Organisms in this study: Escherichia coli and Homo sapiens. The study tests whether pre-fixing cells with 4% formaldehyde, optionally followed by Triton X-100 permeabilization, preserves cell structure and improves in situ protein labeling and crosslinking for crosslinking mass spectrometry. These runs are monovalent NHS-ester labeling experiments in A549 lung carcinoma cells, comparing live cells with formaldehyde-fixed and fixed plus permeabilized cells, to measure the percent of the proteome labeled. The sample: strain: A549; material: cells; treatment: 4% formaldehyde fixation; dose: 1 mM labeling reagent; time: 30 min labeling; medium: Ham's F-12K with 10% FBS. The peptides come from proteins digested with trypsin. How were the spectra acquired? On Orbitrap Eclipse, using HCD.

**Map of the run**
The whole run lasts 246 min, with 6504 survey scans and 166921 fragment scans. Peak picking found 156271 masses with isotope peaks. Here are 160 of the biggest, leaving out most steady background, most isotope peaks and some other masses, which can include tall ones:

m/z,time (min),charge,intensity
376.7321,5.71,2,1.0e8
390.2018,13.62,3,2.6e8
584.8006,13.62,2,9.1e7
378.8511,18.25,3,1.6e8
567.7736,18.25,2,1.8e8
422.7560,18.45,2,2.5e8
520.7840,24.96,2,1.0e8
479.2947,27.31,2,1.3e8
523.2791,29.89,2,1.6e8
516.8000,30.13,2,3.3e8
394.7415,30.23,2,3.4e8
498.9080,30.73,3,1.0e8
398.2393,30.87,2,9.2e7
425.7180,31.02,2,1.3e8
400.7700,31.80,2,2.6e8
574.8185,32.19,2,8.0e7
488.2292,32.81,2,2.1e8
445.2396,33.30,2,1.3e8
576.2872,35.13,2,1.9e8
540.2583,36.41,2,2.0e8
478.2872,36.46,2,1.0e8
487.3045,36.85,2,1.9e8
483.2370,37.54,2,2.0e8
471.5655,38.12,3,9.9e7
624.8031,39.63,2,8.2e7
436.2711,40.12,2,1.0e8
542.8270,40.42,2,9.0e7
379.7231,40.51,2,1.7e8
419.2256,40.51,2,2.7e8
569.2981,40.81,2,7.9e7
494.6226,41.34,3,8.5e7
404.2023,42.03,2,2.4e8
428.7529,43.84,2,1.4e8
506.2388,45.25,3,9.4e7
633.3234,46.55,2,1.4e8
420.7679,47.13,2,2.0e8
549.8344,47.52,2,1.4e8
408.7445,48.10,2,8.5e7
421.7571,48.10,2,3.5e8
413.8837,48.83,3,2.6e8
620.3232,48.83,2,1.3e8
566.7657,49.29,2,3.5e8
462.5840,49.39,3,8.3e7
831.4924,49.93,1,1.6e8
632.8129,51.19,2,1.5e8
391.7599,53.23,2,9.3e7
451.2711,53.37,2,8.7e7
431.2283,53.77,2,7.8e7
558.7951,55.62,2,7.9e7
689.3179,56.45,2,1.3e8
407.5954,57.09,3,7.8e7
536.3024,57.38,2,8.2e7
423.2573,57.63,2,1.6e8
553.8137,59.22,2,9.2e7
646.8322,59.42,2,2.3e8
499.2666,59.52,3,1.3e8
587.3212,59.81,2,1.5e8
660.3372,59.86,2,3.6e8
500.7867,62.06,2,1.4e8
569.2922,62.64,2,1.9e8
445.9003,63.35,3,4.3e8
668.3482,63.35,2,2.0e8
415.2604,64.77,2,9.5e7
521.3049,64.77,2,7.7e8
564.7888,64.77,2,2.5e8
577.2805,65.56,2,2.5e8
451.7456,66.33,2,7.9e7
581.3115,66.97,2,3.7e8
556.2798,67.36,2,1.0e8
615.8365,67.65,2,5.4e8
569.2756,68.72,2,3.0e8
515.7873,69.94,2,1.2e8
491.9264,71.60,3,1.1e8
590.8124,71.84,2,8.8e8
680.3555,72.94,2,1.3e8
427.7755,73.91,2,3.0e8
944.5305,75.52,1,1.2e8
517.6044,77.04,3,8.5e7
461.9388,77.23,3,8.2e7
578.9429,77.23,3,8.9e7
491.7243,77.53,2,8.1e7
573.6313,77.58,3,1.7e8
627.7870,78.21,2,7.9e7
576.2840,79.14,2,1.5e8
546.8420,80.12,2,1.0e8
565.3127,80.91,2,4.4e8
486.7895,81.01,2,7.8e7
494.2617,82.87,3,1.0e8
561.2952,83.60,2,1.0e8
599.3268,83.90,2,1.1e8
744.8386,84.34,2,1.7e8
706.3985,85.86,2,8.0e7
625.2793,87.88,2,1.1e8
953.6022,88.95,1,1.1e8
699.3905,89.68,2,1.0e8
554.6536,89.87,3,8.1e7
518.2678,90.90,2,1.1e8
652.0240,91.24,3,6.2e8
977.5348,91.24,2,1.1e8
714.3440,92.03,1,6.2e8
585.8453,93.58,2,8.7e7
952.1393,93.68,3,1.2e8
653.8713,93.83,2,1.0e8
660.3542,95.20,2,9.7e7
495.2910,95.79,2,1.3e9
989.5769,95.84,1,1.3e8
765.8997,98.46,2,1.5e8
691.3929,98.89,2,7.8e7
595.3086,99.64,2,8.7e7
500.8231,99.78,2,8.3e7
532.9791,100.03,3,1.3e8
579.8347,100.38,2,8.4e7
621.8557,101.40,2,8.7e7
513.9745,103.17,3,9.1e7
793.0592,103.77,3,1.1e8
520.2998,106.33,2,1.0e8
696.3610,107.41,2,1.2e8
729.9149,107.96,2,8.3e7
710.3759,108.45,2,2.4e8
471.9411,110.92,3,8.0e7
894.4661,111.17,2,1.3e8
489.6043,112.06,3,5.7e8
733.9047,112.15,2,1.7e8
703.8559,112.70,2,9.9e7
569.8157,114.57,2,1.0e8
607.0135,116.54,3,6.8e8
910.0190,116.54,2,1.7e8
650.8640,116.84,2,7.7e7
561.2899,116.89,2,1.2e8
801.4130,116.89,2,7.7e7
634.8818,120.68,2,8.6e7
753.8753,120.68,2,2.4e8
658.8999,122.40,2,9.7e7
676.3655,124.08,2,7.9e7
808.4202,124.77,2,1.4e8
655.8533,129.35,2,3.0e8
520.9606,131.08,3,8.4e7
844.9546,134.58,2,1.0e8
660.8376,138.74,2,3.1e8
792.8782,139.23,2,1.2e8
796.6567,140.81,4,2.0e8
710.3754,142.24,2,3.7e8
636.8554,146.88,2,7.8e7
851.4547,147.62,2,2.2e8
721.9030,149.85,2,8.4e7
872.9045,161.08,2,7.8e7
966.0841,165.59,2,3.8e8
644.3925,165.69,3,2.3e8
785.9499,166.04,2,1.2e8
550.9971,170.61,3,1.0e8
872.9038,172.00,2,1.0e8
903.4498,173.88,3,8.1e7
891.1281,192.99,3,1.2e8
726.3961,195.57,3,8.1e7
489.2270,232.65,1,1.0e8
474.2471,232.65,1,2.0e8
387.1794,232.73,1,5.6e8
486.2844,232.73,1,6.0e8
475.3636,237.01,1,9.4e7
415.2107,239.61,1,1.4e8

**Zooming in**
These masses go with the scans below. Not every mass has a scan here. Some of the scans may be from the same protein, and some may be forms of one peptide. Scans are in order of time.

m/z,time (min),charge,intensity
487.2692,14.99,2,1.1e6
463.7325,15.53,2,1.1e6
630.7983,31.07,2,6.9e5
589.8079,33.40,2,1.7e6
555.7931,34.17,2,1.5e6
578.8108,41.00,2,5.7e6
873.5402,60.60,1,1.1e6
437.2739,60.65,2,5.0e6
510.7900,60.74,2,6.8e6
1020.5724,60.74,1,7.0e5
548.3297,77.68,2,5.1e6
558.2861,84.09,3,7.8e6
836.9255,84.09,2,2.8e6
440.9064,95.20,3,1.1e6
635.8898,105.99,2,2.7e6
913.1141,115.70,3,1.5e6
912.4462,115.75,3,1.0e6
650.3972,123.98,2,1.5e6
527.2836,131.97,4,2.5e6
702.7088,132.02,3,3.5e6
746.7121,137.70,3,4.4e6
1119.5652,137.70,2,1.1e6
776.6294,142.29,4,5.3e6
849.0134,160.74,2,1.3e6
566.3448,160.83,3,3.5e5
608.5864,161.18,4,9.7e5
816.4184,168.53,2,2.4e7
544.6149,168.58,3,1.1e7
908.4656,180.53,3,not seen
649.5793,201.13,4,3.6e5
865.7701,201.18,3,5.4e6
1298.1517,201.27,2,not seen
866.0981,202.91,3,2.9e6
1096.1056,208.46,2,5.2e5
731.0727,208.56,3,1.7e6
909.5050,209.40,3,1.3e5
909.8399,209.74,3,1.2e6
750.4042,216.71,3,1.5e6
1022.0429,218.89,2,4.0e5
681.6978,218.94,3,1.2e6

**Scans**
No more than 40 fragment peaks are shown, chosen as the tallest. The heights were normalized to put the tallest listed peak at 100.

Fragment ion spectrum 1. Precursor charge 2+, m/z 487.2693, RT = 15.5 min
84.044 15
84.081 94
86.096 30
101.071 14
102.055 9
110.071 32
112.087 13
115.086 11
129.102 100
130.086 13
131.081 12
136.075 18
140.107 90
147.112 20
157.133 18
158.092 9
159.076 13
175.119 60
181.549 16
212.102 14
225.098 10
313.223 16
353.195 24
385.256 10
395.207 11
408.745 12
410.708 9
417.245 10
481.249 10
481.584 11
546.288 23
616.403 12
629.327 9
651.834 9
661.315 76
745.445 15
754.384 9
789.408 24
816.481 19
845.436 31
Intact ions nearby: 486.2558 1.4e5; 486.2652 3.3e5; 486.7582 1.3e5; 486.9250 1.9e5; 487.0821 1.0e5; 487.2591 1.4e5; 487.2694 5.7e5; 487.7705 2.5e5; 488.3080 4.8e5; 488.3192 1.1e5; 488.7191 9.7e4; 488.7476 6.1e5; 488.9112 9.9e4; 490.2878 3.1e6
Match: KK(+56.03)DELER
Match confidence: favoured
Other candidates: K(+56.03)KDELER (outside chance)
The peaks do not settle the modification site.
From: Small ribosomal subunit protein uS7 (RPS5, P46782)
Peak labels (first sequence): 84.081 is Imm-K-NH3, 661.315 is y5, 175.119 is y1, 845.436 is y6, 86.096 is Imm-L/I, 546.288 is y4, 313.223 is b2, 84.044 is Imm-E-H2O, 112.087 is Imm-R-NH3, 417.245 is y3, 158.092 is y1-NH3, 102.055 is Imm-E

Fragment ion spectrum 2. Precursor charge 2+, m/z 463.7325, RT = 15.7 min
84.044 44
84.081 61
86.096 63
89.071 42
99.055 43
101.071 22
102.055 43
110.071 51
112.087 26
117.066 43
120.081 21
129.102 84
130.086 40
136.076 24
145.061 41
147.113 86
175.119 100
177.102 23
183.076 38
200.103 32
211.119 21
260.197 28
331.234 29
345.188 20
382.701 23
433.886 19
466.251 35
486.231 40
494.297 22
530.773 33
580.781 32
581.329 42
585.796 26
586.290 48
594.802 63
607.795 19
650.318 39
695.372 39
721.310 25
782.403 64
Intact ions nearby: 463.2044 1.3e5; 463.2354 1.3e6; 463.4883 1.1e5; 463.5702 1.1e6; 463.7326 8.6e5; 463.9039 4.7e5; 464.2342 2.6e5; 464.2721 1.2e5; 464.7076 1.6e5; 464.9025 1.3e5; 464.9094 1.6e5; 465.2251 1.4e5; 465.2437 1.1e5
Match: GSSNSYAIK
Match confidence: secure
From: Small ribosomal subunit protein uS7 (RPS5, P46782)
Peak labels: 147.113 is y1, 129.102 is y1-H2O, 782.403 is y7, 86.096 is Imm-L/I, 84.081 is Imm-K-NH3, 117.066 is a2, 581.329 is y5, 145.061 is b2, 130.086 is y1-NH3, 695.372 is y6, 331.234 is y3, 260.197 is y2, 136.076 is Imm-Y, 382.701 is y7-H2O++, 494.297 is y4

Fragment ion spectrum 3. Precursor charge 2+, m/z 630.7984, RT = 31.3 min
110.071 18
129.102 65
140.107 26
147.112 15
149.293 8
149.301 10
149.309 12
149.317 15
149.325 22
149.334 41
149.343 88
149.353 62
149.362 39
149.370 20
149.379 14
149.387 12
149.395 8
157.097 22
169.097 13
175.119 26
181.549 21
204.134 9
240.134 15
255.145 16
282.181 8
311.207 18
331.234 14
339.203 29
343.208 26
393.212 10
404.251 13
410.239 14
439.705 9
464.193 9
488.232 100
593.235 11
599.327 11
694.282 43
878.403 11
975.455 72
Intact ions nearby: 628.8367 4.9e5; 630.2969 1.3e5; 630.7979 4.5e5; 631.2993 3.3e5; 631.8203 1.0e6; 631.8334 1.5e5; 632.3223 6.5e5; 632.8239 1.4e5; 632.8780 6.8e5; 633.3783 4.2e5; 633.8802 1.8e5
Match: GVEPK(+56.03)TEC(+57.02)ER
Match confidence: probable
From: Transferrin receptor protein 1 (TFRC, P02786)
Peak labels: 488.232 is y7++, 975.455 is y7, 129.102 is a2, 694.282 is y5, 175.119 is y1, 157.097 is b2, 593.235 is y4, 878.403 is y6, 464.193 is y3, 439.705 is y6++

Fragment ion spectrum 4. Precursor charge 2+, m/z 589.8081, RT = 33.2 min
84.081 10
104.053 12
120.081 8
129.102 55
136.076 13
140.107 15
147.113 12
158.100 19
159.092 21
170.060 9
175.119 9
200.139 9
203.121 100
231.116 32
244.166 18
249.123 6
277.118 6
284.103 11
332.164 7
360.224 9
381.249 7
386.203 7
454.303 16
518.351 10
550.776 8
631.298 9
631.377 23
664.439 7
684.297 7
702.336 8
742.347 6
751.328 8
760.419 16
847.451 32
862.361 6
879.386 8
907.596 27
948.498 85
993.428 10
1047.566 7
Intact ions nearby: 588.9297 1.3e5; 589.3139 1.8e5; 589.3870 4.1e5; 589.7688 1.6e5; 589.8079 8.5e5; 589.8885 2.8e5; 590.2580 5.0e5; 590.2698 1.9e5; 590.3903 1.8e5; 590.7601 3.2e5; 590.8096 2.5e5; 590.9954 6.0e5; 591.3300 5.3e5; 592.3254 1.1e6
Match: MVTSESK(+56.03)NVK
Match confidence: probable
From: Transferrin receptor protein 1 (TFRC, P02786)
Peak labels: 203.121 is a2, 948.498 is y8, 129.102 is y1-H2O, 231.116 is b2, 847.451 is y7, 631.377 is y5, 760.419 is y6, 147.113 is y1, 104.053 is Imm-M, 84.081 is Imm-K-NH3, 360.224 is y3, 332.164 is b3, 386.203 is internal SK(+56.03)N, 1047.566 is y9

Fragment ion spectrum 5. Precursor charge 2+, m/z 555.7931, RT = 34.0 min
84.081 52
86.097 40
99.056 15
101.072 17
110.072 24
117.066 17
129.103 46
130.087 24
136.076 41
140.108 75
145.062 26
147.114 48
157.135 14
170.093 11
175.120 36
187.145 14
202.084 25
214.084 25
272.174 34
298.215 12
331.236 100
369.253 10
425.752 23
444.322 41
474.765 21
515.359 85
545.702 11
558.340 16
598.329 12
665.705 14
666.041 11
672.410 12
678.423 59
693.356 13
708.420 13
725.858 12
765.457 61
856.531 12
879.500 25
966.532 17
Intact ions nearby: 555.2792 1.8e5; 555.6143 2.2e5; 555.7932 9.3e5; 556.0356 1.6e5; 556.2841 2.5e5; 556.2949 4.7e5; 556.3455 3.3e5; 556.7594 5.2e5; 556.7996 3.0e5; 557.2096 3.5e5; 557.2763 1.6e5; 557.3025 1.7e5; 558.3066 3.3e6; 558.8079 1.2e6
Compared with scan 2, the neutral mass is about 184.12 Da heavier. The peaks in common include scan 2's b2 and y1. Moved by the same mass: scan 2's y2 to 444.322 (y3 here), y3 to 515.359 (y4 here), y4 to 678.423 (y5 here), y5 to 765.457 (y6 here), y6 to 879.500 (y7 here).
Match: GSSNSYAIK(+56.03)K
Match confidence: probable
From: Small ribosomal subunit protein uS7 (RPS5, P46782)
Peak labels: 331.236 is y2, 515.359 is y4, 765.457 is y6, 678.423 is y5, 84.081 is Imm-K-NH3, 147.114 is y1, 129.103 is y1-H2O, 136.076 is Imm-Y, 444.322 is y3, 86.097 is Imm-L/I, 145.062 is b2, 202.084 is internal SN, 214.084 is b3-H2O, 879.500 is y7, 130.087 is y1-NH3, 474.765 is y8-H2O++, 117.066 is a2, 966.532 is y8, 298.215 is internal IK(+56.03), 369.253 is internal AIK(+56.03)

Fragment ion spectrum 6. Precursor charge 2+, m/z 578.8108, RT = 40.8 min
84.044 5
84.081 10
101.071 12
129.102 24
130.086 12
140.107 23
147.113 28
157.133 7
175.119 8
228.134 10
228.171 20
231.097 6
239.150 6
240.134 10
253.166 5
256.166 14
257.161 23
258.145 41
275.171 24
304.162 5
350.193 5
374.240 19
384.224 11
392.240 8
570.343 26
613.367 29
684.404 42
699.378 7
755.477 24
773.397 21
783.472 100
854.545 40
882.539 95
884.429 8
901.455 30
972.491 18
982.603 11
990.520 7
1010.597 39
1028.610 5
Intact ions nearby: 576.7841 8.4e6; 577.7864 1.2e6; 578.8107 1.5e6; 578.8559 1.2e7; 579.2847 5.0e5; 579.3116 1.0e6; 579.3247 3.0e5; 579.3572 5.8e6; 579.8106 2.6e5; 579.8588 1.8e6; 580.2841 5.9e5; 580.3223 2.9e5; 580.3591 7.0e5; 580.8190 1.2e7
Match: K(+56.03)AQC(+57.02)PIVER
Match confidence: probable
From: Small ribosomal subunit protein uS7 (RPS5, P46782)
Peak labels: 901.455 is y7, 613.367 is y5, 773.397 is y6, 228.171 is a2, 972.491 is y8, 256.166 is b2, 101.071 is Imm-Q, 384.224 is b3, 884.429 is y7-NH3, 175.119 is y1, 157.133 is a1, 84.044 is Imm-E-H2O, 304.162 is y2

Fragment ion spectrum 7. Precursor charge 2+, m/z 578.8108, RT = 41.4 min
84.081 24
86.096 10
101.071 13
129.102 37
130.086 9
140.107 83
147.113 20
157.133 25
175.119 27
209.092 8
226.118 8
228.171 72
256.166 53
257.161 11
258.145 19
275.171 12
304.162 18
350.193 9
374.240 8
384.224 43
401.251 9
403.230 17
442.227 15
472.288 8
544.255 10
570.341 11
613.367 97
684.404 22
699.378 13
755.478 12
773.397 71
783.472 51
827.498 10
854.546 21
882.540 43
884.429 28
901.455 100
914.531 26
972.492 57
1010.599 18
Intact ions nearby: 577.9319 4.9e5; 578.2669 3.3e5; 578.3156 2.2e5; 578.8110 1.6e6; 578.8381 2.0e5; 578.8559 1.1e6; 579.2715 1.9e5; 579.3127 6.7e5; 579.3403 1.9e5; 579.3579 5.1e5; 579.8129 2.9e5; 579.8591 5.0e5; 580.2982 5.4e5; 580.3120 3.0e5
Same precursor as scan 6. Shared peaks include that scan's b2, b3, y1, y2, y5, y6, y7 and y8.
Match: K(+56.03)AQC(+57.02)PIVER
Match confidence: probable
From: Small ribosomal subunit protein uS7 (RPS5, P46782)
Peak labels: 901.455 is y7, 613.367 is y5, 228.171 is a2, 773.397 is y6, 972.492 is y8, 256.166 is b2, 384.224 is b3, 884.429 is y7-NH3, 175.119 is y1, 157.133 is a1, 304.162 is y2, 403.230 is y3, 442.227 is y7-H2O++, 101.071 is Imm-Q, 544.255 is b4, 86.096 is Imm-L/I

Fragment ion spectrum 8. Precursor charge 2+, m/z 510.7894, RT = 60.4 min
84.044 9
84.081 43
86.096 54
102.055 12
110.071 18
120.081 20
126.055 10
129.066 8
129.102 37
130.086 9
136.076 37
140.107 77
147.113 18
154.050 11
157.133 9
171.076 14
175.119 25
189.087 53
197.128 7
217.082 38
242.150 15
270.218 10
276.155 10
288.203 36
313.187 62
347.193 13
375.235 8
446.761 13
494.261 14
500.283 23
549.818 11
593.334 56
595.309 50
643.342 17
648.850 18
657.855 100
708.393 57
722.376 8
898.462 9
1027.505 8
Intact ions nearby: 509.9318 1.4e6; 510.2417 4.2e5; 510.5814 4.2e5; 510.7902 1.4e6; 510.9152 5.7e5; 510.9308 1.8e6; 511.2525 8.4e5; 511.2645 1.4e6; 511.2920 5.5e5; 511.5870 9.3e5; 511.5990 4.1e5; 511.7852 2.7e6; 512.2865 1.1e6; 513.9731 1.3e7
Match: AGK(+56.03)ITFAEK
Match confidence: probable
From: Transferrin receptor protein 1 (TFRC, P02786)
Peak labels: 313.187 is b3, 708.393 is y6, 86.096 is Imm-L/I, 595.309 is y5, 84.081 is Imm-K-NH3, 129.102 is y1-H2O, 120.081 is Imm-F, 147.113 is y1, 494.261 is y4, 347.193 is y3, 446.761 is y7++, 102.055 is Imm-E, 276.155 is y2, 130.086 is y1-NH3, 84.044 is Imm-E-H2O, 129.066 is b2

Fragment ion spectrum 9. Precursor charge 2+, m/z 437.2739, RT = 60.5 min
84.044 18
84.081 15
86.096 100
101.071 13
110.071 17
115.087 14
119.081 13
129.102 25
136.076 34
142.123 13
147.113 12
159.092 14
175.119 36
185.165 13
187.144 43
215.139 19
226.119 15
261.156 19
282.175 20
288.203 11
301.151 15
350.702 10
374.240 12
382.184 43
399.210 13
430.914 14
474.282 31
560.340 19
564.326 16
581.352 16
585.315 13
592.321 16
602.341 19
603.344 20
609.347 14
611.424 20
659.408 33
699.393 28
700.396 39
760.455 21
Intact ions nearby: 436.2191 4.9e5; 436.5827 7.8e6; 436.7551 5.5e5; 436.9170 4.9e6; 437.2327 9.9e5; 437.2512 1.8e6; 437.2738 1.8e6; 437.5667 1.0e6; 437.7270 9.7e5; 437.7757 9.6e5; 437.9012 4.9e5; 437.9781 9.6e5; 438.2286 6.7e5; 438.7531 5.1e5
Match: LTVSNVLK
Match confidence: secure
From: Transferrin receptor protein 1 (TFRC, P02786)
Peak labels: 86.096 is Imm-L/I, 187.144 is a2, 659.408 is y6, 129.102 is y1-H2O, 760.455 is y7, 560.340 is y5, 215.139 is b2, 301.151 is internal VSN, 84.081 is Imm-K-NH3, 147.113 is y1

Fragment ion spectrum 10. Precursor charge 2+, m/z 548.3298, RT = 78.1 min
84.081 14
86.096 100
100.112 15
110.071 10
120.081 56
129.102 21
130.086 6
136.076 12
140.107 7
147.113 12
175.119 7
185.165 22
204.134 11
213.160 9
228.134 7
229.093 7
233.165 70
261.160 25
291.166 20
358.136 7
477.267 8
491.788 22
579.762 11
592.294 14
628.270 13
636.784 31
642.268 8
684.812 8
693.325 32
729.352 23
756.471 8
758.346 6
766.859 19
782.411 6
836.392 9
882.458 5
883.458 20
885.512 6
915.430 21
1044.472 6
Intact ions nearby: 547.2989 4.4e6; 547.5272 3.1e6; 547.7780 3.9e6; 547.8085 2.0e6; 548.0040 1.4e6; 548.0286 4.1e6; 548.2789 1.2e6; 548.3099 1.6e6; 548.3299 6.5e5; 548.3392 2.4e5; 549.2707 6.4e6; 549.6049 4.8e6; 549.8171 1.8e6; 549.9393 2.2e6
Match: IPELNK(+56.03)VAR
Match confidence: favoured
From: Transferrin receptor protein 1 (TFRC, P02786), if the peptide is right
Peak labels: 86.096 is Imm-L/I, 491.788 is y8++, 756.471 is y6, 175.119 is y1, 885.512 is y7

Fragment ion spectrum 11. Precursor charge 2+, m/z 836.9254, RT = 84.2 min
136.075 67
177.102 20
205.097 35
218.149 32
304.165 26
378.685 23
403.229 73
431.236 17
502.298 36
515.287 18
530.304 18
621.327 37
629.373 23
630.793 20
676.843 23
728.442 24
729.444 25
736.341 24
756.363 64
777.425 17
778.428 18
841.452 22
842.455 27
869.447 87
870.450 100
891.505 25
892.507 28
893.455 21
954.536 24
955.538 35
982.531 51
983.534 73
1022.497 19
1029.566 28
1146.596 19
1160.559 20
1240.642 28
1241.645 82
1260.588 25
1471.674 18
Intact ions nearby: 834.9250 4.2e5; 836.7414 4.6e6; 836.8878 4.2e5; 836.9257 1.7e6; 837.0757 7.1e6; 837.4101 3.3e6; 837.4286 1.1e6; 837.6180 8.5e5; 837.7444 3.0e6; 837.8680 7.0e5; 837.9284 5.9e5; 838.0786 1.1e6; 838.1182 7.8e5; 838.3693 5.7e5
Match: GFVEPDHYVVVGAQR
Match confidence: secure
From: Transferrin receptor protein 1 (TFRC, P02786)
Peak labels: 136.075 is Imm-Y, 205.097 is b2, 892.507 is y8 isotope, 1240.642 is y11, 304.165 is b3, 891.505 is y8, 728.442 is y7, 629.373 is y6, 177.102 is a2, 530.304 is y5, 431.236 is y4
Likely co-fragmented peptide: TSRPENAIIYNNNEDFQVGQAK (3+), giving 218.149 is y2, 403.229 is y4, 502.298 is y5, 756.363 is b7, 777.425 is y7, 869.447 is b8, 982.531 is b9

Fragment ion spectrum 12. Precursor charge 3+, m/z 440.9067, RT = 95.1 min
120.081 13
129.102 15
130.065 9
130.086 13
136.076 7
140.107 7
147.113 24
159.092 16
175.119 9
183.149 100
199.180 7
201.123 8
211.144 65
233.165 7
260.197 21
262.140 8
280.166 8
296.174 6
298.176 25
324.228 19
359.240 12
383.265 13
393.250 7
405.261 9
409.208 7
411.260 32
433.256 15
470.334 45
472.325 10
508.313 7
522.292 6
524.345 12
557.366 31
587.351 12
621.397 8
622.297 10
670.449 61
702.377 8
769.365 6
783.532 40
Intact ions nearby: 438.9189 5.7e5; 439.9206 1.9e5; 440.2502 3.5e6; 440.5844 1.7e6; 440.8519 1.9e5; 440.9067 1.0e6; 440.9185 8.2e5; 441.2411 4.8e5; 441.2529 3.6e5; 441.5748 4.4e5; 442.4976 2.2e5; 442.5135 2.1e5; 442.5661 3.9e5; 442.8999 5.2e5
Match: RLYWDDLK(+56.03)R
Match confidence: uncertain
From: Transferrin receptor protein 1 (TFRC, P02786), if the peptide is right
Peak labels: 159.092 is Imm-W, 433.256 is b3, 359.240 is y2, 587.351 is y4, 472.325 is y3, 405.261 is a3, 175.119 is y1, 702.377 is y5, 136.076 is Imm-Y

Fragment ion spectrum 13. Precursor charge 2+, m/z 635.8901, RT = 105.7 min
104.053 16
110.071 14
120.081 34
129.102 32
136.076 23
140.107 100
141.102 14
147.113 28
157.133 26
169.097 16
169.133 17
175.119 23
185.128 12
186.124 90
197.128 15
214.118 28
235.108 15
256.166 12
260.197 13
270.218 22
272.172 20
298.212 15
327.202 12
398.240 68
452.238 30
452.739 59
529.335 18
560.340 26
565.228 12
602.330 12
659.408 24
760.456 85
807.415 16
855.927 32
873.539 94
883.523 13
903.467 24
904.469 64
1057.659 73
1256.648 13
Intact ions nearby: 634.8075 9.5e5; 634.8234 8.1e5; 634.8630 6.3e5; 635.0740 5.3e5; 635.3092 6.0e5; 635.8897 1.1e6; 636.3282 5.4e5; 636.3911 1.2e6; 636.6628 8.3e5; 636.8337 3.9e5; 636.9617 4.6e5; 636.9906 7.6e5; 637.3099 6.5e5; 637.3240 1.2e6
Against scan 9, this peptide measures about 397.23 Da heavier. Recurring here: scan 9's y1, y5, y6 and y7.
Match: NVK(+56.03)LTVSNVLK
Match confidence: probable
From: Transferrin receptor protein 1 (TFRC, P02786)
Peak labels: 873.539 is y8, 186.124 is a2, 760.456 is y7, 1057.659 is y9, 398.240 is b3, 129.102 is y1-H2O, 214.118 is b2, 147.113 is y1, 560.340 is y5, 659.408 is y6, 270.218 is internal K(+56.03)L-CO, 529.335 is y9++, 298.212 is internal K(+56.03)L, 260.197 is y2, 327.202 is internal NVL

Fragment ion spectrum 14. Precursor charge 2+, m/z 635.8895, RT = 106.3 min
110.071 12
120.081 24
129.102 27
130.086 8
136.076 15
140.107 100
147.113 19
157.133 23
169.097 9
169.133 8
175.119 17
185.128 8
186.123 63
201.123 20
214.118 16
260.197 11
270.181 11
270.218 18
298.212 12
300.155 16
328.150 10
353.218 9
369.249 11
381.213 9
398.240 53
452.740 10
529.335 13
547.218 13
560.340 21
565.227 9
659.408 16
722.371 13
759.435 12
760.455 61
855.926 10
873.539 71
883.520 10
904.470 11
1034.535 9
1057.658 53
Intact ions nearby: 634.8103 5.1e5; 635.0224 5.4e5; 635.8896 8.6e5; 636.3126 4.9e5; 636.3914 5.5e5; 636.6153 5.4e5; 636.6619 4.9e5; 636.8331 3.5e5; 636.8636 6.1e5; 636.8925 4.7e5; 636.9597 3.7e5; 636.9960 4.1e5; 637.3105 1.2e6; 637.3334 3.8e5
Same precursor as scan 13. Shared peaks include that scan's y1, y2, y5, y6, y7, y8, y9 and y9++.
Match: NVK(+56.03)LTVSNVLK
Match confidence: probable
From: Transferrin receptor protein 1 (TFRC, P02786)
Peak labels: 873.539 is y8, 186.123 is a2, 760.455 is y7, 1057.658 is y9, 398.240 is b3, 129.102 is y1-H2O, 560.340 is y5, 201.123 is internal TV, 147.113 is y1, 270.218 is internal K(+56.03)L-CO, 214.118 is b2, 659.408 is y6, 529.335 is y9++, 298.212 is internal K(+56.03)L, 260.197 is y2, 381.213 is b3-NH3, 130.086 is y1-NH3

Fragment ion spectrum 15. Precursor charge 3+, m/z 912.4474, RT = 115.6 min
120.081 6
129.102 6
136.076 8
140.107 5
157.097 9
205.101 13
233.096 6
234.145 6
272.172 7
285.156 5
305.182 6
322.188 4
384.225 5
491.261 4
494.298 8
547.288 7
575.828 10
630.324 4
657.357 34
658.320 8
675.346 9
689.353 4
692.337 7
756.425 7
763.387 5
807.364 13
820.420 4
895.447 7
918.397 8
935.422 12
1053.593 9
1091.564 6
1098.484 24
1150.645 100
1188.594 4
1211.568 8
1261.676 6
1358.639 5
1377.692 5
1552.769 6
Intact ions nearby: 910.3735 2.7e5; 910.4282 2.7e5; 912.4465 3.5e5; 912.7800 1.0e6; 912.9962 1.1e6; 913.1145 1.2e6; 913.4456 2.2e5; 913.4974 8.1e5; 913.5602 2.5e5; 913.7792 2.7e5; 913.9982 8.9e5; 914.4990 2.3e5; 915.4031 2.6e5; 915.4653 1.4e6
Match: TMQNVK(+56.03)HPVTGQFLYQDSNWASK
Match confidence: probable
From: Transferrin receptor protein 1 (TFRC, P02786)
Peak labels: 1098.484 is y9, 205.101 is a2, 807.364 is y7, 935.422 is y8, 1211.568 is y10, 918.397 is y8-NH3, 136.076 is Imm-Y, 692.337 is y6, 895.447 is b7, 120.081 is Imm-F, 234.145 is y2, 305.182 is y3, 129.102 is y1-H2O, 233.096 is b2, 1091.564 is b9, 1358.639 is y11, 1377.692 is b12, 491.261 is y4, 689.353 is b12++, 630.324 is internal PVTGQF

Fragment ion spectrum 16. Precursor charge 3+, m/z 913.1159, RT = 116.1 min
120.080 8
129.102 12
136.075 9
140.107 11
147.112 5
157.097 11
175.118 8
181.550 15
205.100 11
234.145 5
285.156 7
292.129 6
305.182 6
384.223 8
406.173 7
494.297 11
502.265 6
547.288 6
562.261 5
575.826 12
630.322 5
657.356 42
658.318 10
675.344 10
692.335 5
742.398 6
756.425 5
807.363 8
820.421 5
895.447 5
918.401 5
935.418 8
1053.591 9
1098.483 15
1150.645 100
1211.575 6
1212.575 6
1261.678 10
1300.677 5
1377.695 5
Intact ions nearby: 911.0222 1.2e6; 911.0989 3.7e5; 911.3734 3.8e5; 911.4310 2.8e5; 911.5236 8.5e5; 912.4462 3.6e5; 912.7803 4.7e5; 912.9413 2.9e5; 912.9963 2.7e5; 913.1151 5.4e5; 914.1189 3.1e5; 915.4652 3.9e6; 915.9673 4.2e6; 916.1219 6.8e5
Match: TMQNVK(+56.03)HPVTGQFLYQDSNWASK at M+2
Match confidence: uncertain
From: Transferrin receptor protein 1 (TFRC, P02786), if the peptide is right
Peak labels: 1098.483 is y9, 129.102 is y1-H2O, 205.100 is a2, 136.075 is Imm-Y, 935.418 is y8, 120.080 is Imm-F, 807.363 is y7, 305.182 is y3, 1212.575 is y10 isotope, 1211.575 is y10, 147.112 is y1, 895.447 is b7, 234.145 is y2, 630.322 is internal PVTGQF, 692.335 is y6, 918.401 is y8-NH3, 1377.695 is b12

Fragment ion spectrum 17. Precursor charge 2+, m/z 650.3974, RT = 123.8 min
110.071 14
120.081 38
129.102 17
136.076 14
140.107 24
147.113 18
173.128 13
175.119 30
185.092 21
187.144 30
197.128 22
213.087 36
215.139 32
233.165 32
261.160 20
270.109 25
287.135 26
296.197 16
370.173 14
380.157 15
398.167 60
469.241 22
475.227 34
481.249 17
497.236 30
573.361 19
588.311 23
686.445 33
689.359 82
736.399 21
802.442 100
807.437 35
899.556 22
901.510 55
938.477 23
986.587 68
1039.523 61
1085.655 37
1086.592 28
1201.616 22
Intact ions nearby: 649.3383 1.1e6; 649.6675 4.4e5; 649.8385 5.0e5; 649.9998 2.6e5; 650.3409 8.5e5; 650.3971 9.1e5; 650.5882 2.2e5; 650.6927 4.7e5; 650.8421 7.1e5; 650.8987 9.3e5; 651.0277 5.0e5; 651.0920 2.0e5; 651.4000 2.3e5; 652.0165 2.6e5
Relative to scan 9, the neutral mass is about 426.25 Da heavier. Recurring here: scan 9's b2 and y1. Moved by the same mass: scan 9's y5 to 986.587 (y8 here), y6 to 1085.655 (y9 here).
Match: LTVSNVLK(+56.03)EIK
Match confidence: probable
From: Transferrin receptor protein 1 (TFRC, P02786)
Peak labels: 986.587 is y8, 1085.655 is y9, 686.445 is y5, 215.139 is b2, 187.144 is a2, 197.128 is b2-H2O, 899.556 is y7, 573.361 is y4, 147.113 is y1, 129.102 is y1-H2O, 296.197 is b3-H2O

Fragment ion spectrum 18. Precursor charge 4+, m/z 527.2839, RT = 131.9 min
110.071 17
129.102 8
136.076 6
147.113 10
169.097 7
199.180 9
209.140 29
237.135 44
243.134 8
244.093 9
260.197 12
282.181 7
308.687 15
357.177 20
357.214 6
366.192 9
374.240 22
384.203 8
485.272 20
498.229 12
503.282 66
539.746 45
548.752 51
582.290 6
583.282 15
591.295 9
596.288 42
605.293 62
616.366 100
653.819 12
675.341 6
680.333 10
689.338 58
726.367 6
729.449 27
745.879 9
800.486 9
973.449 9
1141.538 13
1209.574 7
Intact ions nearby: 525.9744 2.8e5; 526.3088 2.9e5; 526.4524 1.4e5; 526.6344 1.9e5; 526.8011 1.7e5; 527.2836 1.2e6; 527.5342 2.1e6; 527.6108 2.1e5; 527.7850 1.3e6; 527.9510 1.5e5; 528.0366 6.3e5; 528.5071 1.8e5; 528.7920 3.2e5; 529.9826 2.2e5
Match: HVFWGSGSHTLPALLENLK
Match confidence: secure
From: Transferrin receptor protein 1 (TFRC, P02786)
Peak labels: 616.366 is y5, 503.282 is y4, 605.293 is b11++, 689.338 is b13++, 548.752 is b10++, 539.746 is b10-H2O++, 237.135 is b2, 596.288 is b11-H2O++, 209.140 is a2, 729.449 is y6, 374.240 is y3, 357.177 is internal LEN, 485.272 is y4-H2O, 110.071 is Imm-H, 308.687 is y5++, 498.229 is b9++, 653.819 is b12++, 260.197 is y2, 147.113 is y1, 680.333 is b13-H2O++, 366.192 is b3-H2O, 800.486 is y7, 244.093 is internal EN, 745.879 is b14++, 384.203 is b3, 129.102 is y1-H2O, 243.134 is internal LE, 169.097 is internal PA, 1209.574 is b11, 282.181 is internal LPA, 357.214 is y3-NH3

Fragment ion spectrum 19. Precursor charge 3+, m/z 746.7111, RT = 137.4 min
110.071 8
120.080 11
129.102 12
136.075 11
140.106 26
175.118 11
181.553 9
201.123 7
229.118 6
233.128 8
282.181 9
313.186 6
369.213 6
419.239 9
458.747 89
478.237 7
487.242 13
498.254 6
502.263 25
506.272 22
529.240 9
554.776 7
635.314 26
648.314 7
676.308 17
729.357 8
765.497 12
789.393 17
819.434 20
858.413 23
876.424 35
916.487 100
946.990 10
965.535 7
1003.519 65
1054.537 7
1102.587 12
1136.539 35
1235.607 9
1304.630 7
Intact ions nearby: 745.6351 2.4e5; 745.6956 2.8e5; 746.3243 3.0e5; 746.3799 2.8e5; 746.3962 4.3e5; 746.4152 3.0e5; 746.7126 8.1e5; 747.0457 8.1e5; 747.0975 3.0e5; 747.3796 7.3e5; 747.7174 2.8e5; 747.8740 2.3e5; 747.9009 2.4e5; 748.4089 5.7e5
Match: VEYHFLSPYVSPK(+56.03)ESPFR
Match confidence: probable
From: Transferrin receptor protein 1 (TFRC, P02786)
Peak labels: 916.487 is y7, 458.747 is y7++, 1003.519 is y8, 1136.539 is b9, 876.424 is b7, 635.314 is y5, 502.263 is y8++, 858.413 is b7-H2O, 506.272 is y4, 819.434 is y6, 789.393 is b6, 676.308 is b5, 487.242 is b8++, 1102.587 is y9, 120.080 is Imm-F, 175.118 is y1, 136.075 is Imm-Y, 529.240 is b4, 1235.607 is b10, 282.181 is internal PK(+56.03), 419.239 is y3, 110.071 is Imm-H, 1304.630 is b11-H2O, 201.123 is a2, 648.314 is a5, 478.237 is b8-H2O++, 498.254 is internal SPK(+56.03)E, 229.118 is b2, 369.213 is internal SPK(+56.03)

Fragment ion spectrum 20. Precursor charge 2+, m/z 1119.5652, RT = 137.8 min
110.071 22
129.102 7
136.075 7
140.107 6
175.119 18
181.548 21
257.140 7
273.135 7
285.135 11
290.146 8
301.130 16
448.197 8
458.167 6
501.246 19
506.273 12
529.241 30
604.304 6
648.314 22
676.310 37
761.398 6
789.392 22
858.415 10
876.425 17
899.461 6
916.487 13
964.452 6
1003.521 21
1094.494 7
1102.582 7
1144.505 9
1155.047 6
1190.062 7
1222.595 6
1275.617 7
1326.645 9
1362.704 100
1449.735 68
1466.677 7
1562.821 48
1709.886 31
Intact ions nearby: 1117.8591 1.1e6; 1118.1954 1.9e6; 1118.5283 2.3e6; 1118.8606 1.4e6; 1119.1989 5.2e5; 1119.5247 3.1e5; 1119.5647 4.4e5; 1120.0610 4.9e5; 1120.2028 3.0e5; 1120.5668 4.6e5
The same neutral mass as scan 19, at another charge and at about the same time. Recurring here: scan 19's b5, b6, b7, y1, y4, y7, y8 and y9.
Match: VEYHFLSPYVSPK(+56.03)ESPFR
Match confidence: probable
From: Transferrin receptor protein 1 (TFRC, P02786)
Peak labels: 1362.704 is y11, 1449.735 is y12, 1562.821 is y13, 676.310 is b5, 1709.886 is y14, 529.241 is b4, 648.314 is a5, 789.392 is b6, 110.071 is Imm-H, 1003.521 is y8, 501.246 is a4, 175.119 is y1, 876.425 is b7, 301.130 is internal YH, 916.487 is y7, 506.273 is y4, 285.135 is internal HF, 858.415 is b7-H2O, 448.197 is internal YHF, 273.135 is internal YH-CO, 257.140 is internal HF-CO, 136.075 is Imm-Y, 1102.582 is y9, 761.398 is a6, 899.461 is y7-NH3

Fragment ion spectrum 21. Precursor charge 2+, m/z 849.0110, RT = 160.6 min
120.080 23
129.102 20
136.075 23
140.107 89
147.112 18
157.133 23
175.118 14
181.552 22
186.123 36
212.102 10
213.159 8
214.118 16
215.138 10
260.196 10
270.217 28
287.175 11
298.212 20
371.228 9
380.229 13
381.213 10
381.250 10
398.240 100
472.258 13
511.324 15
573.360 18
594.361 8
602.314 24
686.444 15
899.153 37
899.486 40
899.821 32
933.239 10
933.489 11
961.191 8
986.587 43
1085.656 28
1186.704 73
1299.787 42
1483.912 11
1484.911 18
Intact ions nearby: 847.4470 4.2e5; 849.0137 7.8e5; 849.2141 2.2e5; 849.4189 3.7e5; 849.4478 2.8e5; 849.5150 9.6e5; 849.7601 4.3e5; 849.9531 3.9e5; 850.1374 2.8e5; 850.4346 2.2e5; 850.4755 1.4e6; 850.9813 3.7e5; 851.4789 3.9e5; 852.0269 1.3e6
Relative to scan 17, the neutral mass is about 397.23 Da heavier. The peaks in common include scan 17's y1, y4, y5, y8 and y9.
Match: NVK(+56.03)LTVSNVLK(+56.03)EIK
Match confidence: probable
From: Transferrin receptor protein 1 (TFRC, P02786)
Peak labels: 398.240 is b3, 1186.704 is y10, 986.587 is y8, 1299.787 is y11, 186.123 is a2, 1085.656 is y9, 270.217 is internal K(+56.03)L-CO, 129.102 is y1-H2O, 298.212 is internal K(+56.03)L, 573.360 is y4, 1484.911 is y12 isotope, 147.112 is y1, 214.118 is b2, 511.324 is b4, 686.444 is y5, 380.229 is b3-H2O, 1483.912 is y12, 260.196 is y2, 215.138 is internal LT, 381.213 is b3-NH3, 371.228 is y3-H2O, 213.159 is internal VL, 594.361 is b5-H2O

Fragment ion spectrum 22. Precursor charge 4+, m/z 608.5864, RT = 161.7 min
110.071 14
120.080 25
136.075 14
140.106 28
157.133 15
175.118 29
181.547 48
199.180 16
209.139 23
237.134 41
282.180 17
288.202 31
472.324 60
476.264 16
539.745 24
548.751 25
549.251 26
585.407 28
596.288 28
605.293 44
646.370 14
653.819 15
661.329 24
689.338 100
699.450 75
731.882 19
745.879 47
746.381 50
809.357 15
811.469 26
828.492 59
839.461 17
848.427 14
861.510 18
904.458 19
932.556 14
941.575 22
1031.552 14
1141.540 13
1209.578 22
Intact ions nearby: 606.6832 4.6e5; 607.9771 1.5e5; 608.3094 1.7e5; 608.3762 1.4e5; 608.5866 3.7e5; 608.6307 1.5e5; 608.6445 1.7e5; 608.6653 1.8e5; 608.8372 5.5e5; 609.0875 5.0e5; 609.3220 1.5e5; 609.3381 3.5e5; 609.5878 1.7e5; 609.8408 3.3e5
Relative to scan 18, this peptide measures about 325.21 Da heavier. Recurring here: scan 18's b2, b10++, b11, b11++, b12++, b13++ and b14++. Moved by the same mass: scan 18's y1 to 472.324 (y3 here), y2 to 585.407 (y4 here), y3 to 699.450 (y5 here), y4 to 828.492 (y6 here), y5 to 941.575 (y7 here).
Match: HVFWGSGSHTLPALLENLK(+56.03)LR
Match confidence: probable
From: Transferrin receptor protein 1 (TFRC, P02786)
Peak labels: 689.338 is b13++, 699.450 is y5, 472.324 is y3, 828.492 is y6, 746.381 is b14++ isotope, 745.879 is b14++, 605.293 is b11++, 237.134 is b2, 288.202 is y2, 175.118 is y1, 596.288 is b11-H2O++, 585.407 is y4, 549.251 is b10++ isotope, 811.469 is y6-NH3, 120.080 is Imm-F, 548.751 is b10++, 539.745 is b10-H2O++, 209.139 is a2, 941.575 is y7, 1209.578 is b11, 282.180 is internal LPA, 653.819 is b12++, 110.071 is Imm-H

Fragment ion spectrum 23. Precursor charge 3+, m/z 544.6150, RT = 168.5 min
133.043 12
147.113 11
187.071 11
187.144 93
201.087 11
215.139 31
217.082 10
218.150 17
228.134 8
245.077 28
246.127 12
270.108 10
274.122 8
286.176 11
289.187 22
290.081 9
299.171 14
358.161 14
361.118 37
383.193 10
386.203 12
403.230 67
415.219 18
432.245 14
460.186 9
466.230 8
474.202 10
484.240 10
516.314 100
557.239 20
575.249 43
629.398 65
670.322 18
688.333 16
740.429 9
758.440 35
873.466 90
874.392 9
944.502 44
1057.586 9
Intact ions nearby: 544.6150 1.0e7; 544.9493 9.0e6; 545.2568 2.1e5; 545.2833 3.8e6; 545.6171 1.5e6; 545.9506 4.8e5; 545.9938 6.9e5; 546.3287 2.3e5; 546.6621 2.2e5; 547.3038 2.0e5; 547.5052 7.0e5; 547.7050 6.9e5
Match: TIAEC(+57.02)LADELINAAK
Match confidence: secure
From: Small ribosomal subunit protein uS7 (RPS5, P46782)
Peak labels: 516.314 is y5, 187.144 is a2, 873.466 is y8, 403.230 is y4, 629.398 is y6, 944.502 is y9, 575.249 is b5, 361.118 is internal AEC(+57.02), 758.440 is y7, 215.139 is b2, 245.077 is internal DE, 289.187 is y3, 557.239 is b5-H2O, 415.219 is b4, 670.322 is b6-H2O, 218.150 is y2, 688.333 is b6, 299.171 is internal INA, 358.161 is internal DEL, 133.043 is Imm-C(cam), 386.203 is y4-NH3, 246.127 is internal C(+57.02)L-CO, 286.176 is b3, 201.087 is internal AE, 147.113 is y1, 187.071 is internal AD, 217.082 is internal DE-CO, 474.202 is internal IAEC(+57.02), 460.186 is internal C(+57.02)LAD, 1057.586 is y10, 740.429 is y7-H2O, 290.081 is internal EC(+57.02), 874.392 is b8, 228.134 is internal IN, 274.122 is internal C(+57.02)L

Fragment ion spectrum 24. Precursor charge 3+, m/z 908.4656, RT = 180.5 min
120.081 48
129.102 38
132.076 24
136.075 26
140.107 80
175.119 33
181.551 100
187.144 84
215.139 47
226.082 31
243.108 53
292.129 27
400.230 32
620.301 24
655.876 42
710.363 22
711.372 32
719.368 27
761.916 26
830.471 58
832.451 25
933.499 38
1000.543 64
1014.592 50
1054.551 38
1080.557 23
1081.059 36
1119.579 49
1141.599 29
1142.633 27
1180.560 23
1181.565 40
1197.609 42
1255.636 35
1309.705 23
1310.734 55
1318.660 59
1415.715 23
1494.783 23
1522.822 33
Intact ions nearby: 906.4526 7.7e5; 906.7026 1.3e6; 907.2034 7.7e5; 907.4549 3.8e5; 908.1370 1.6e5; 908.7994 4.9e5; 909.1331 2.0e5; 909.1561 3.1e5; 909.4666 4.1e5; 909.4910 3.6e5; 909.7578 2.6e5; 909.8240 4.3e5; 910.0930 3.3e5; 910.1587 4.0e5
Match: TIAEC(+57.02)LADELINAAK(+56.03)GSSNSYAIKK
Match confidence: uncertain
From: Small ribosomal subunit protein uS7 (RPS5, P46782), if the peptide is right
Peak labels: 187.144 is a2, 215.139 is b2, 129.102 is y1-H2O, 1054.551 is y10, 136.075 is Imm-Y, 1494.783 is y14, 1309.705 is y12

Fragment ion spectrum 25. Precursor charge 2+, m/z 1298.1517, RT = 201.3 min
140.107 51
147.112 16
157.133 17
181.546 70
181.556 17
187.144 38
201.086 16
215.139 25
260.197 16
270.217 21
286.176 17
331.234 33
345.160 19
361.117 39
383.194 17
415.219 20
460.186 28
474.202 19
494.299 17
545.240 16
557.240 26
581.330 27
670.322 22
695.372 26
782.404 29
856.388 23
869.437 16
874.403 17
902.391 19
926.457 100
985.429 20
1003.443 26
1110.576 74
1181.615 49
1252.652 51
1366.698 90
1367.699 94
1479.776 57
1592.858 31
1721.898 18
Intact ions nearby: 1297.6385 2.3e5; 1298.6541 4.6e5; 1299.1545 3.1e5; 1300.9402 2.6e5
Relative to scan 23, the neutral mass is about 963.47 Da heavier. Shared peaks include scan 23's b2, b3, b4, b8 and y1. Shifted by that mass: scan 23's y2 to 1181.615 (y11 here), y3 to 1252.652 (y12 here), y4 to 1366.698 (y13 here), y5 to 1479.776 (y14 here), y6 to 1592.858 (y15 here).
Match: TIAEC(+57.02)LADELINAAK(+56.03)GSSNSYAIK
Match confidence: probable
From: Small ribosomal subunit protein uS7 (RPS5, P46782)
Peak labels: 926.457 is y9, 1367.699 is y13 isotope, 1366.698 is y13, 1110.576 is y10, 1479.776 is y14, 1252.652 is y12, 1181.615 is y11, 361.117 is internal AEC(+57.02), 187.144 is a2, 331.234 is y3, 1592.858 is y15, 782.404 is y7, 460.186 is internal C(+57.02)LAD, 581.330 is y5, 557.240 is b5-H2O, 1003.443 is b9, 695.372 is y6, 215.139 is b2, 856.388 is b8-H2O, 670.322 is b6-H2O, 985.429 is b9-H2O, 415.219 is b4, 474.202 is internal IAEC(+57.02), 345.160 is internal C(+57.02)LA, 1721.898 is y16, 286.176 is b3, 494.299 is y4, 874.403 is b8, 147.112 is y1, 869.437 is y8, 201.086 is internal AE, 260.197 is y2

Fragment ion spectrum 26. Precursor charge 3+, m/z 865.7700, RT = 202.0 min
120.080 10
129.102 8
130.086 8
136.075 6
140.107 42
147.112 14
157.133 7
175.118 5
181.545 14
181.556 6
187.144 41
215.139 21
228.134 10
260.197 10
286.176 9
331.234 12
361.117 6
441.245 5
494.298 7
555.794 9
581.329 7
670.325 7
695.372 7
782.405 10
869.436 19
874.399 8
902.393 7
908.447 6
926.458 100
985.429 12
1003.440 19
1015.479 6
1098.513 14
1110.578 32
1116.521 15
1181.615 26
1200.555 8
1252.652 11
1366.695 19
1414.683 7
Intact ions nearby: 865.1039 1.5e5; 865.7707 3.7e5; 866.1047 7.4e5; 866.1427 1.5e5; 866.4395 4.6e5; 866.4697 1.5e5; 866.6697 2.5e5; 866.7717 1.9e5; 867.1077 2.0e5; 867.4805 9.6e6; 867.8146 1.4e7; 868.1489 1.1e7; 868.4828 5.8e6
Same neutral mass as scan 25, at another charge. Shared peaks include that scan's y6, y7, y8, y9, y10, y11, y12 and y13.
Match: TIAEC(+57.02)LADELINAAK(+56.03)GSSNSYAIK
Match confidence: probable
From: Small ribosomal subunit protein uS7 (RPS5, P46782)
Peak labels: 926.458 is y9, 187.144 is a2, 1110.578 is y10, 1181.615 is y11, 215.139 is b2, 1003.440 is b9, 1366.695 is y13, 869.436 is y8, 1116.521 is b10, 1098.513 is b10-H2O, 147.112 is y1, 331.234 is y3, 985.429 is b9-H2O, 1252.652 is y12, 782.405 is y7, 260.197 is y2, 228.134 is internal IN, 286.176 is b3, 555.794 is y10++, 129.102 is y1-H2O, 130.086 is y1-NH3, 874.399 is b8, 581.329 is y5, 1414.683 is b13, 670.325 is b6-H2O, 695.372 is y6, 494.298 is y4, 361.117 is internal AEC(+57.02), 136.075 is Imm-Y, 908.447 is y9-H2O, 441.245 is internal NAAK(+56.03)

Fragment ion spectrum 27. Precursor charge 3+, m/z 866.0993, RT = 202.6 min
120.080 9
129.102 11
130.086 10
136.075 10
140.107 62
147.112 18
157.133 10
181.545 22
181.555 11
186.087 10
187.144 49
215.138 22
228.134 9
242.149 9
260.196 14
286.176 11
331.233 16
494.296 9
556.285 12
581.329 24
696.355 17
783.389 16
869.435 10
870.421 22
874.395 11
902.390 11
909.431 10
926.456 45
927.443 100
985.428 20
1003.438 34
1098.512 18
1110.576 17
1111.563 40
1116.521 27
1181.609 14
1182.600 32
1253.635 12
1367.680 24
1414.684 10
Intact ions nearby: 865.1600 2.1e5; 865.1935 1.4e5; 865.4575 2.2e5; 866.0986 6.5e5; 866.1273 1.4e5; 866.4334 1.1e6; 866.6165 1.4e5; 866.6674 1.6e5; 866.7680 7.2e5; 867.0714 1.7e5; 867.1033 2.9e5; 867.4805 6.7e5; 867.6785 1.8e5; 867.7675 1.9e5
Against scan 25, the neutral mass is about 0.99 Da heavier. Recurring here: that scan's b9, y1, y2, y3, y4, y5, y8 and y9. Shifted by that mass: scan 25's y10 to 1111.563, y11 to 1182.600, y12 to 1253.635, y13 to 1367.680.
Match: TIAEC(+57.02)LADELINAAK(+57.02)GSSNSYAIK
Match confidence: probable
From: Small ribosomal subunit protein uS7 (RPS5, P46782)
Peak labels: 187.144 is a2, 926.456 is y9, 1111.563 is y10, 1003.438 is b9, 1182.600 is y11, 1116.521 is b10, 1367.680 is y13, 581.329 is y5, 215.138 is b2, 985.428 is b9-H2O, 1098.512 is b10-H2O, 147.112 is y1, 331.233 is y3, 260.196 is y2, 1253.635 is y12, 556.285 is y10++, 129.102 is y1-H2O, 286.176 is b3, 874.395 is b8, 869.435 is y8, 909.431 is y9-NH3, 130.086 is y1-NH3, 136.075 is Imm-Y, 1414.684 is b13, 186.087 is internal NA, 228.134 is internal IN, 494.296 is y4

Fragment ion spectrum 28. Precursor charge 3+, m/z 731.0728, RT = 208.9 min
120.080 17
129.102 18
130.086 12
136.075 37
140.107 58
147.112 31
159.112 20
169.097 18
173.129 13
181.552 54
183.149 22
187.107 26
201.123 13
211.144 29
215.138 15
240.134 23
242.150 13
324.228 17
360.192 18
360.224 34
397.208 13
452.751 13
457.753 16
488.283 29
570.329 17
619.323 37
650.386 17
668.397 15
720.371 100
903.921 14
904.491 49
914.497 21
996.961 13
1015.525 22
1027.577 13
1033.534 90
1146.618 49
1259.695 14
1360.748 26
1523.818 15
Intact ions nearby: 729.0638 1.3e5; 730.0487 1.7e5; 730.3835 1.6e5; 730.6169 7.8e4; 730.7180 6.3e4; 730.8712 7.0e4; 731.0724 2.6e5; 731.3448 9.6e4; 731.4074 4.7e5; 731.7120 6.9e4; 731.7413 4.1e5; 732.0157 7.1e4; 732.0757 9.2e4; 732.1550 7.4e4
Match: VSASPLLYTLIEK(+56.03)TMQNVK
Match confidence: probable
From: Transferrin receptor protein 1 (TFRC, P02786)
Peak labels: 720.371 is y6, 1033.534 is y8, 904.491 is y7, 1146.618 is y9, 136.075 is Imm-Y, 619.323 is y5, 360.224 is y3, 147.112 is y1, 488.283 is y4, 211.144 is internal PL, 1360.748 is y11, 187.107 is b2, 240.134 is b3-H2O, 1015.525 is y8-H2O, 183.149 is internal PL-CO, 914.497 is b9-H2O, 159.112 is a2, 129.102 is y1-H2O, 169.097 is b2-H2O, 650.386 is b7-H2O, 324.228 is internal PLL, 668.397 is b7, 215.138 is internal TL, 1523.818 is y12, 1259.695 is y10, 452.751 is y7++, 1027.577 is b10-H2O, 130.086 is y1-NH3

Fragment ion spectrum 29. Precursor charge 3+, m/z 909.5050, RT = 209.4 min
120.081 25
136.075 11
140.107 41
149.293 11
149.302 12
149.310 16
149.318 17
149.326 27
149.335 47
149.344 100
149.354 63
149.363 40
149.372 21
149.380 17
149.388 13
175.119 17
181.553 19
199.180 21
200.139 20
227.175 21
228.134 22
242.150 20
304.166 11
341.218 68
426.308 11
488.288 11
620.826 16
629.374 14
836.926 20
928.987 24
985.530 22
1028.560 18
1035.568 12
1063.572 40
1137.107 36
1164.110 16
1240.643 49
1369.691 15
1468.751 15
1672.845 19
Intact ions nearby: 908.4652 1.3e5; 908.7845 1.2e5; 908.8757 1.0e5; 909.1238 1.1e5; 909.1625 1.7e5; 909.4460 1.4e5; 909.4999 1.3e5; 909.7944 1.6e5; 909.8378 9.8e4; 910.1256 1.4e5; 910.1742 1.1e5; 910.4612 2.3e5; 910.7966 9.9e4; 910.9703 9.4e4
Match: ILNIFGVIK(+56.03)GFVEPDHYVVVGAQR
Match confidence: probable
From: Transferrin receptor protein 1 (TFRC, P02786)
Peak labels: 341.218 is b3, 1240.643 is y11, 1063.572 is y19++, 1137.107 is y20++, 120.081 is Imm-F, 928.987 is y16++, 985.530 is y17++, 228.134 is internal LN, 227.175 is b2, 199.180 is a2, 200.139 is internal LN-CO, 836.926 is y15++, 242.150 is internal K(+56.03)G, 1672.845 is y15, 1028.560 is y9, 175.119 is y1, 620.826 is y11++, 1468.751 is y13, 1369.691 is y12, 629.374 is y6, 488.288 is internal LNIF, 136.075 is Imm-Y, 304.166 is internal FGV

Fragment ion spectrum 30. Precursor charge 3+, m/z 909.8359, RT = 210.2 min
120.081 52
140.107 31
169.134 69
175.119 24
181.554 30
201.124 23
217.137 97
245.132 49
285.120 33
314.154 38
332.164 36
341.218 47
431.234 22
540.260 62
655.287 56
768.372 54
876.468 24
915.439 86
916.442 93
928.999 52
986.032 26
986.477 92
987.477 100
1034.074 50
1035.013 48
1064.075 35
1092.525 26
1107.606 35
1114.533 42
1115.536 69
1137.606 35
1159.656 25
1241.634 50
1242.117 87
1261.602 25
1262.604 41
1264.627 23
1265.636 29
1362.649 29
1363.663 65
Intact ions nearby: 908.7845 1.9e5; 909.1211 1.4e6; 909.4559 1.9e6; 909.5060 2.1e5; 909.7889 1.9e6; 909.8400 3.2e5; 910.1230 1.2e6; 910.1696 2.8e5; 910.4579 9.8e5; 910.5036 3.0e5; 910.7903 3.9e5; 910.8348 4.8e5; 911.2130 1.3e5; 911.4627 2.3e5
Match: ILNIFGVIK(+57.02)GFVEPDHYVVVGAQR
Match confidence: outside chance
Other candidates: ILNIFGVIKGFVEPDH(+57.02)YVVVGAQR (outside chance)
The peaks do not settle the modification site.
From: Transferrin receptor protein 1 (TFRC, P02786), if the peptide is right
Peak labels (first sequence): 120.081 is Imm-F, 341.218 is b3, 1137.606 is y20++, 1064.075 is y19++, 986.032 is y17++, 175.119 is y1, 431.234 is y4

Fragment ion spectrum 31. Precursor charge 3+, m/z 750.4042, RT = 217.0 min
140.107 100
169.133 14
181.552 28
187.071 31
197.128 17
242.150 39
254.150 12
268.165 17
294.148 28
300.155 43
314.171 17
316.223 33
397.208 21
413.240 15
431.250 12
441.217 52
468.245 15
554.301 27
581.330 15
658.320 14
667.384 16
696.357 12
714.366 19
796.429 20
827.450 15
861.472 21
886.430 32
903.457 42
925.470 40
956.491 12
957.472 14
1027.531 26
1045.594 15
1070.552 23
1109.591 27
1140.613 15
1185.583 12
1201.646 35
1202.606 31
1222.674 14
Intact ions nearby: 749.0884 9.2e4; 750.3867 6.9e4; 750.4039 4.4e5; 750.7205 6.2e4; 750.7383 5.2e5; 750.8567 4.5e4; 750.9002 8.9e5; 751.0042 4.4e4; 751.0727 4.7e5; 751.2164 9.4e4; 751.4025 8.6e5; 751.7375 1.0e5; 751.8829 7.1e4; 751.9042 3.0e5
Match: GEILGGMAAVEQPEKPAAQPKK
Match confidence: uncertain
From: Small ribosomal subunit protein uS3 (rpsC, P0A7V5, Escherichia coli), if the peptide is right
Peak labels: 300.155 is b3, 242.150 is y4-NH3++, 187.071 is b2, 413.240 is b4, 658.320 is b7

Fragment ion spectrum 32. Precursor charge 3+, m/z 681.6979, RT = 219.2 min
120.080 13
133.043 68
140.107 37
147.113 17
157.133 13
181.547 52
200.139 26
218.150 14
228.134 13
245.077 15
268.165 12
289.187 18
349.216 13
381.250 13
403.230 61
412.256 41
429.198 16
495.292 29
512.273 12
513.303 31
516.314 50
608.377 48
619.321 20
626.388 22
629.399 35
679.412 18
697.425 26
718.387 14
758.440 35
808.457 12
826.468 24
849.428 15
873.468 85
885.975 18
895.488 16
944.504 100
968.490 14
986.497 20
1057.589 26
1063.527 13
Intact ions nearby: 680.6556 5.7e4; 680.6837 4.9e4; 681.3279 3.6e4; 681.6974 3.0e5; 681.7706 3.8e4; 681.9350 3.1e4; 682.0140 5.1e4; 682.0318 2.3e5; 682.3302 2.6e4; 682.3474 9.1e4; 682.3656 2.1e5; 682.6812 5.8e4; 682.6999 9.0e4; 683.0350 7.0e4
Compared with scan 23, the neutral mass is about 411.25 Da heavier. Recurring here: that scan's y3, y4, y5, y6, y7, y8, y9 and y10. Shifted by that mass: scan 23's b2 to 626.388 (b5 here), b3 to 697.425 (b6 here), b4 to 826.468 (b7 here), b5 to 986.497 (b8 here).
Match: NIK(+56.03)TIAEC(+57.02)LADELINAAK
Match confidence: probable
From: Small ribosomal subunit protein uS7 (RPS5, P46782)
Peak labels: 944.504 is y9, 873.468 is y8, 133.043 is Imm-C(cam), 403.230 is y4, 516.314 is y5, 608.377 is b5-H2O, 412.256 is b3, 629.399 is y6, 758.440 is y7, 513.303 is b4, 495.292 is b4-H2O, 697.425 is b6, 200.139 is a2, 1057.589 is y10, 826.468 is b7, 626.388 is b5, 986.497 is b8, 679.412 is b6-H2O, 289.187 is y3, 147.113 is y1, 429.198 is internal LADE, 245.077 is internal DE, 968.490 is b8-H2O, 218.150 is y2, 349.216 is b6++, 228.134 is b2, 808.457 is b7-H2O

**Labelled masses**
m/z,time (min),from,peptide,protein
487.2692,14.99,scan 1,KK(+56.03)DELER (site uncertain),RPS5
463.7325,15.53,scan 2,GSSNSYAIK,RPS5
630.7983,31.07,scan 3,GVEPK(+56.03)TEC(+57.02)ER,TFRC
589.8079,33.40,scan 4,MVTSESK(+56.03)NVK,TFRC
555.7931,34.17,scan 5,GSSNSYAIK(+56.03)K,RPS5
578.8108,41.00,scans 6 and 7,K(+56.03)AQC(+57.02)PIVER,RPS5
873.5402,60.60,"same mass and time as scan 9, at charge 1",LTVSNVLK,TFRC
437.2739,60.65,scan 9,LTVSNVLK,TFRC
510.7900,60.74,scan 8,AGK(+56.03)ITFAEK,TFRC
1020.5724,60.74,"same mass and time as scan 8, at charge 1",AGK(+56.03)ITFAEK,TFRC
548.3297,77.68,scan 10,IPELNK(+56.03)VAR (uncertain),"TFRC, if the peptide is right"
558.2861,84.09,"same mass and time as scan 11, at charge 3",GFVEPDHYVVVGAQR,TFRC
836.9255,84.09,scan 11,GFVEPDHYVVVGAQR,TFRC
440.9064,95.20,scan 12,RLYWDDLK(+56.03)R (only a guess),"TFRC, if the peptide is right"
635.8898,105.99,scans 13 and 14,NVK(+56.03)LTVSNVLK,TFRC
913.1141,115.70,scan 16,TMQNVK(+56.03)HPVTGQFLYQDSNWASK at M+2 (only a guess),"TFRC, if the peptide is right"
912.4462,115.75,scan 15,TMQNVK(+56.03)HPVTGQFLYQDSNWASK,TFRC
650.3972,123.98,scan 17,LTVSNVLK(+56.03)EIK,TFRC
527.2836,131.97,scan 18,HVFWGSGSHTLPALLENLK,TFRC
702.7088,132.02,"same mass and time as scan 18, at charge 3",HVFWGSGSHTLPALLENLK,TFRC
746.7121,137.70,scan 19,VEYHFLSPYVSPK(+56.03)ESPFR,TFRC
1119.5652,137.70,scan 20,VEYHFLSPYVSPK(+56.03)ESPFR,TFRC
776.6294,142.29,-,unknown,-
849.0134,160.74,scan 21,NVK(+56.03)LTVSNVLK(+56.03)EIK,TFRC
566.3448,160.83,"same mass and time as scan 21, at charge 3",NVK(+56.03)LTVSNVLK(+56.03)EIK,TFRC
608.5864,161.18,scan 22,HVFWGSGSHTLPALLENLK(+56.03)LR,TFRC
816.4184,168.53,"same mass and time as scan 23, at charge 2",TIAEC(+57.02)LADELINAAK,RPS5
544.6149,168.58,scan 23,TIAEC(+57.02)LADELINAAK,RPS5
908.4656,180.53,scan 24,TIAEC(+57.02)LADELINAAK(+56.03)GSSNSYAIKK (only a guess),"RPS5, if the peptide is right"
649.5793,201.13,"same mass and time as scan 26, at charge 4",TIAEC(+57.02)LADELINAAK(+56.03)GSSNSYAIK,RPS5
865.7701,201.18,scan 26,TIAEC(+57.02)LADELINAAK(+56.03)GSSNSYAIK,RPS5
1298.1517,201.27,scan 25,TIAEC(+57.02)LADELINAAK(+56.03)GSSNSYAIK,RPS5
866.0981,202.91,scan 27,TIAEC(+57.02)LADELINAAK(+57.02)GSSNSYAIK,RPS5
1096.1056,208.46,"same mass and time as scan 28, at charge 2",VSASPLLYTLIEK(+56.03)TMQNVK,TFRC
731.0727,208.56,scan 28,VSASPLLYTLIEK(+56.03)TMQNVK,TFRC
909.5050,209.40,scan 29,ILNIFGVIK(+56.03)GFVEPDHYVVVGAQR,TFRC
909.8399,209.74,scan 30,ILNIFGVIK(+57.02)GFVEPDHYVVVGAQR (only a guess),"TFRC, if the peptide is right"
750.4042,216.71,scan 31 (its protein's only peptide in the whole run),GEILGGMAAVEQPEKPAAQPKK (uncertain),"rpsC, if the peptide is right (rests on one peptide)"
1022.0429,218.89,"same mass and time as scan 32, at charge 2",NIK(+56.03)TIAEC(+57.02)LADELINAAK,RPS5
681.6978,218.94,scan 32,NIK(+56.03)TIAEC(+57.02)LADELINAAK,RPS5

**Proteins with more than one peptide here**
- Scans 1, 2, 5, 6, 7, 23, 25, 26, 27 and 32: 7 peptides of Small ribosomal subunit protein uS7 (RPS5, P46782). These scans cover residues 63-71 and 165-198 of its 204 residues. Scan 24 may belong here too.
- Scans 3, 4, 8, 9, 11, 13, 14, 15, 17, 18, 19, 20, 21, 22, 28 and 29: 14 peptides of Transferrin receptor protein 1 (TFRC, P02786). These scans cover residues 91-100, 259-267, 365-409, 496-531 and 681-719 of its 760 residues. Scans 10, 12, 16 and 30 may belong here too.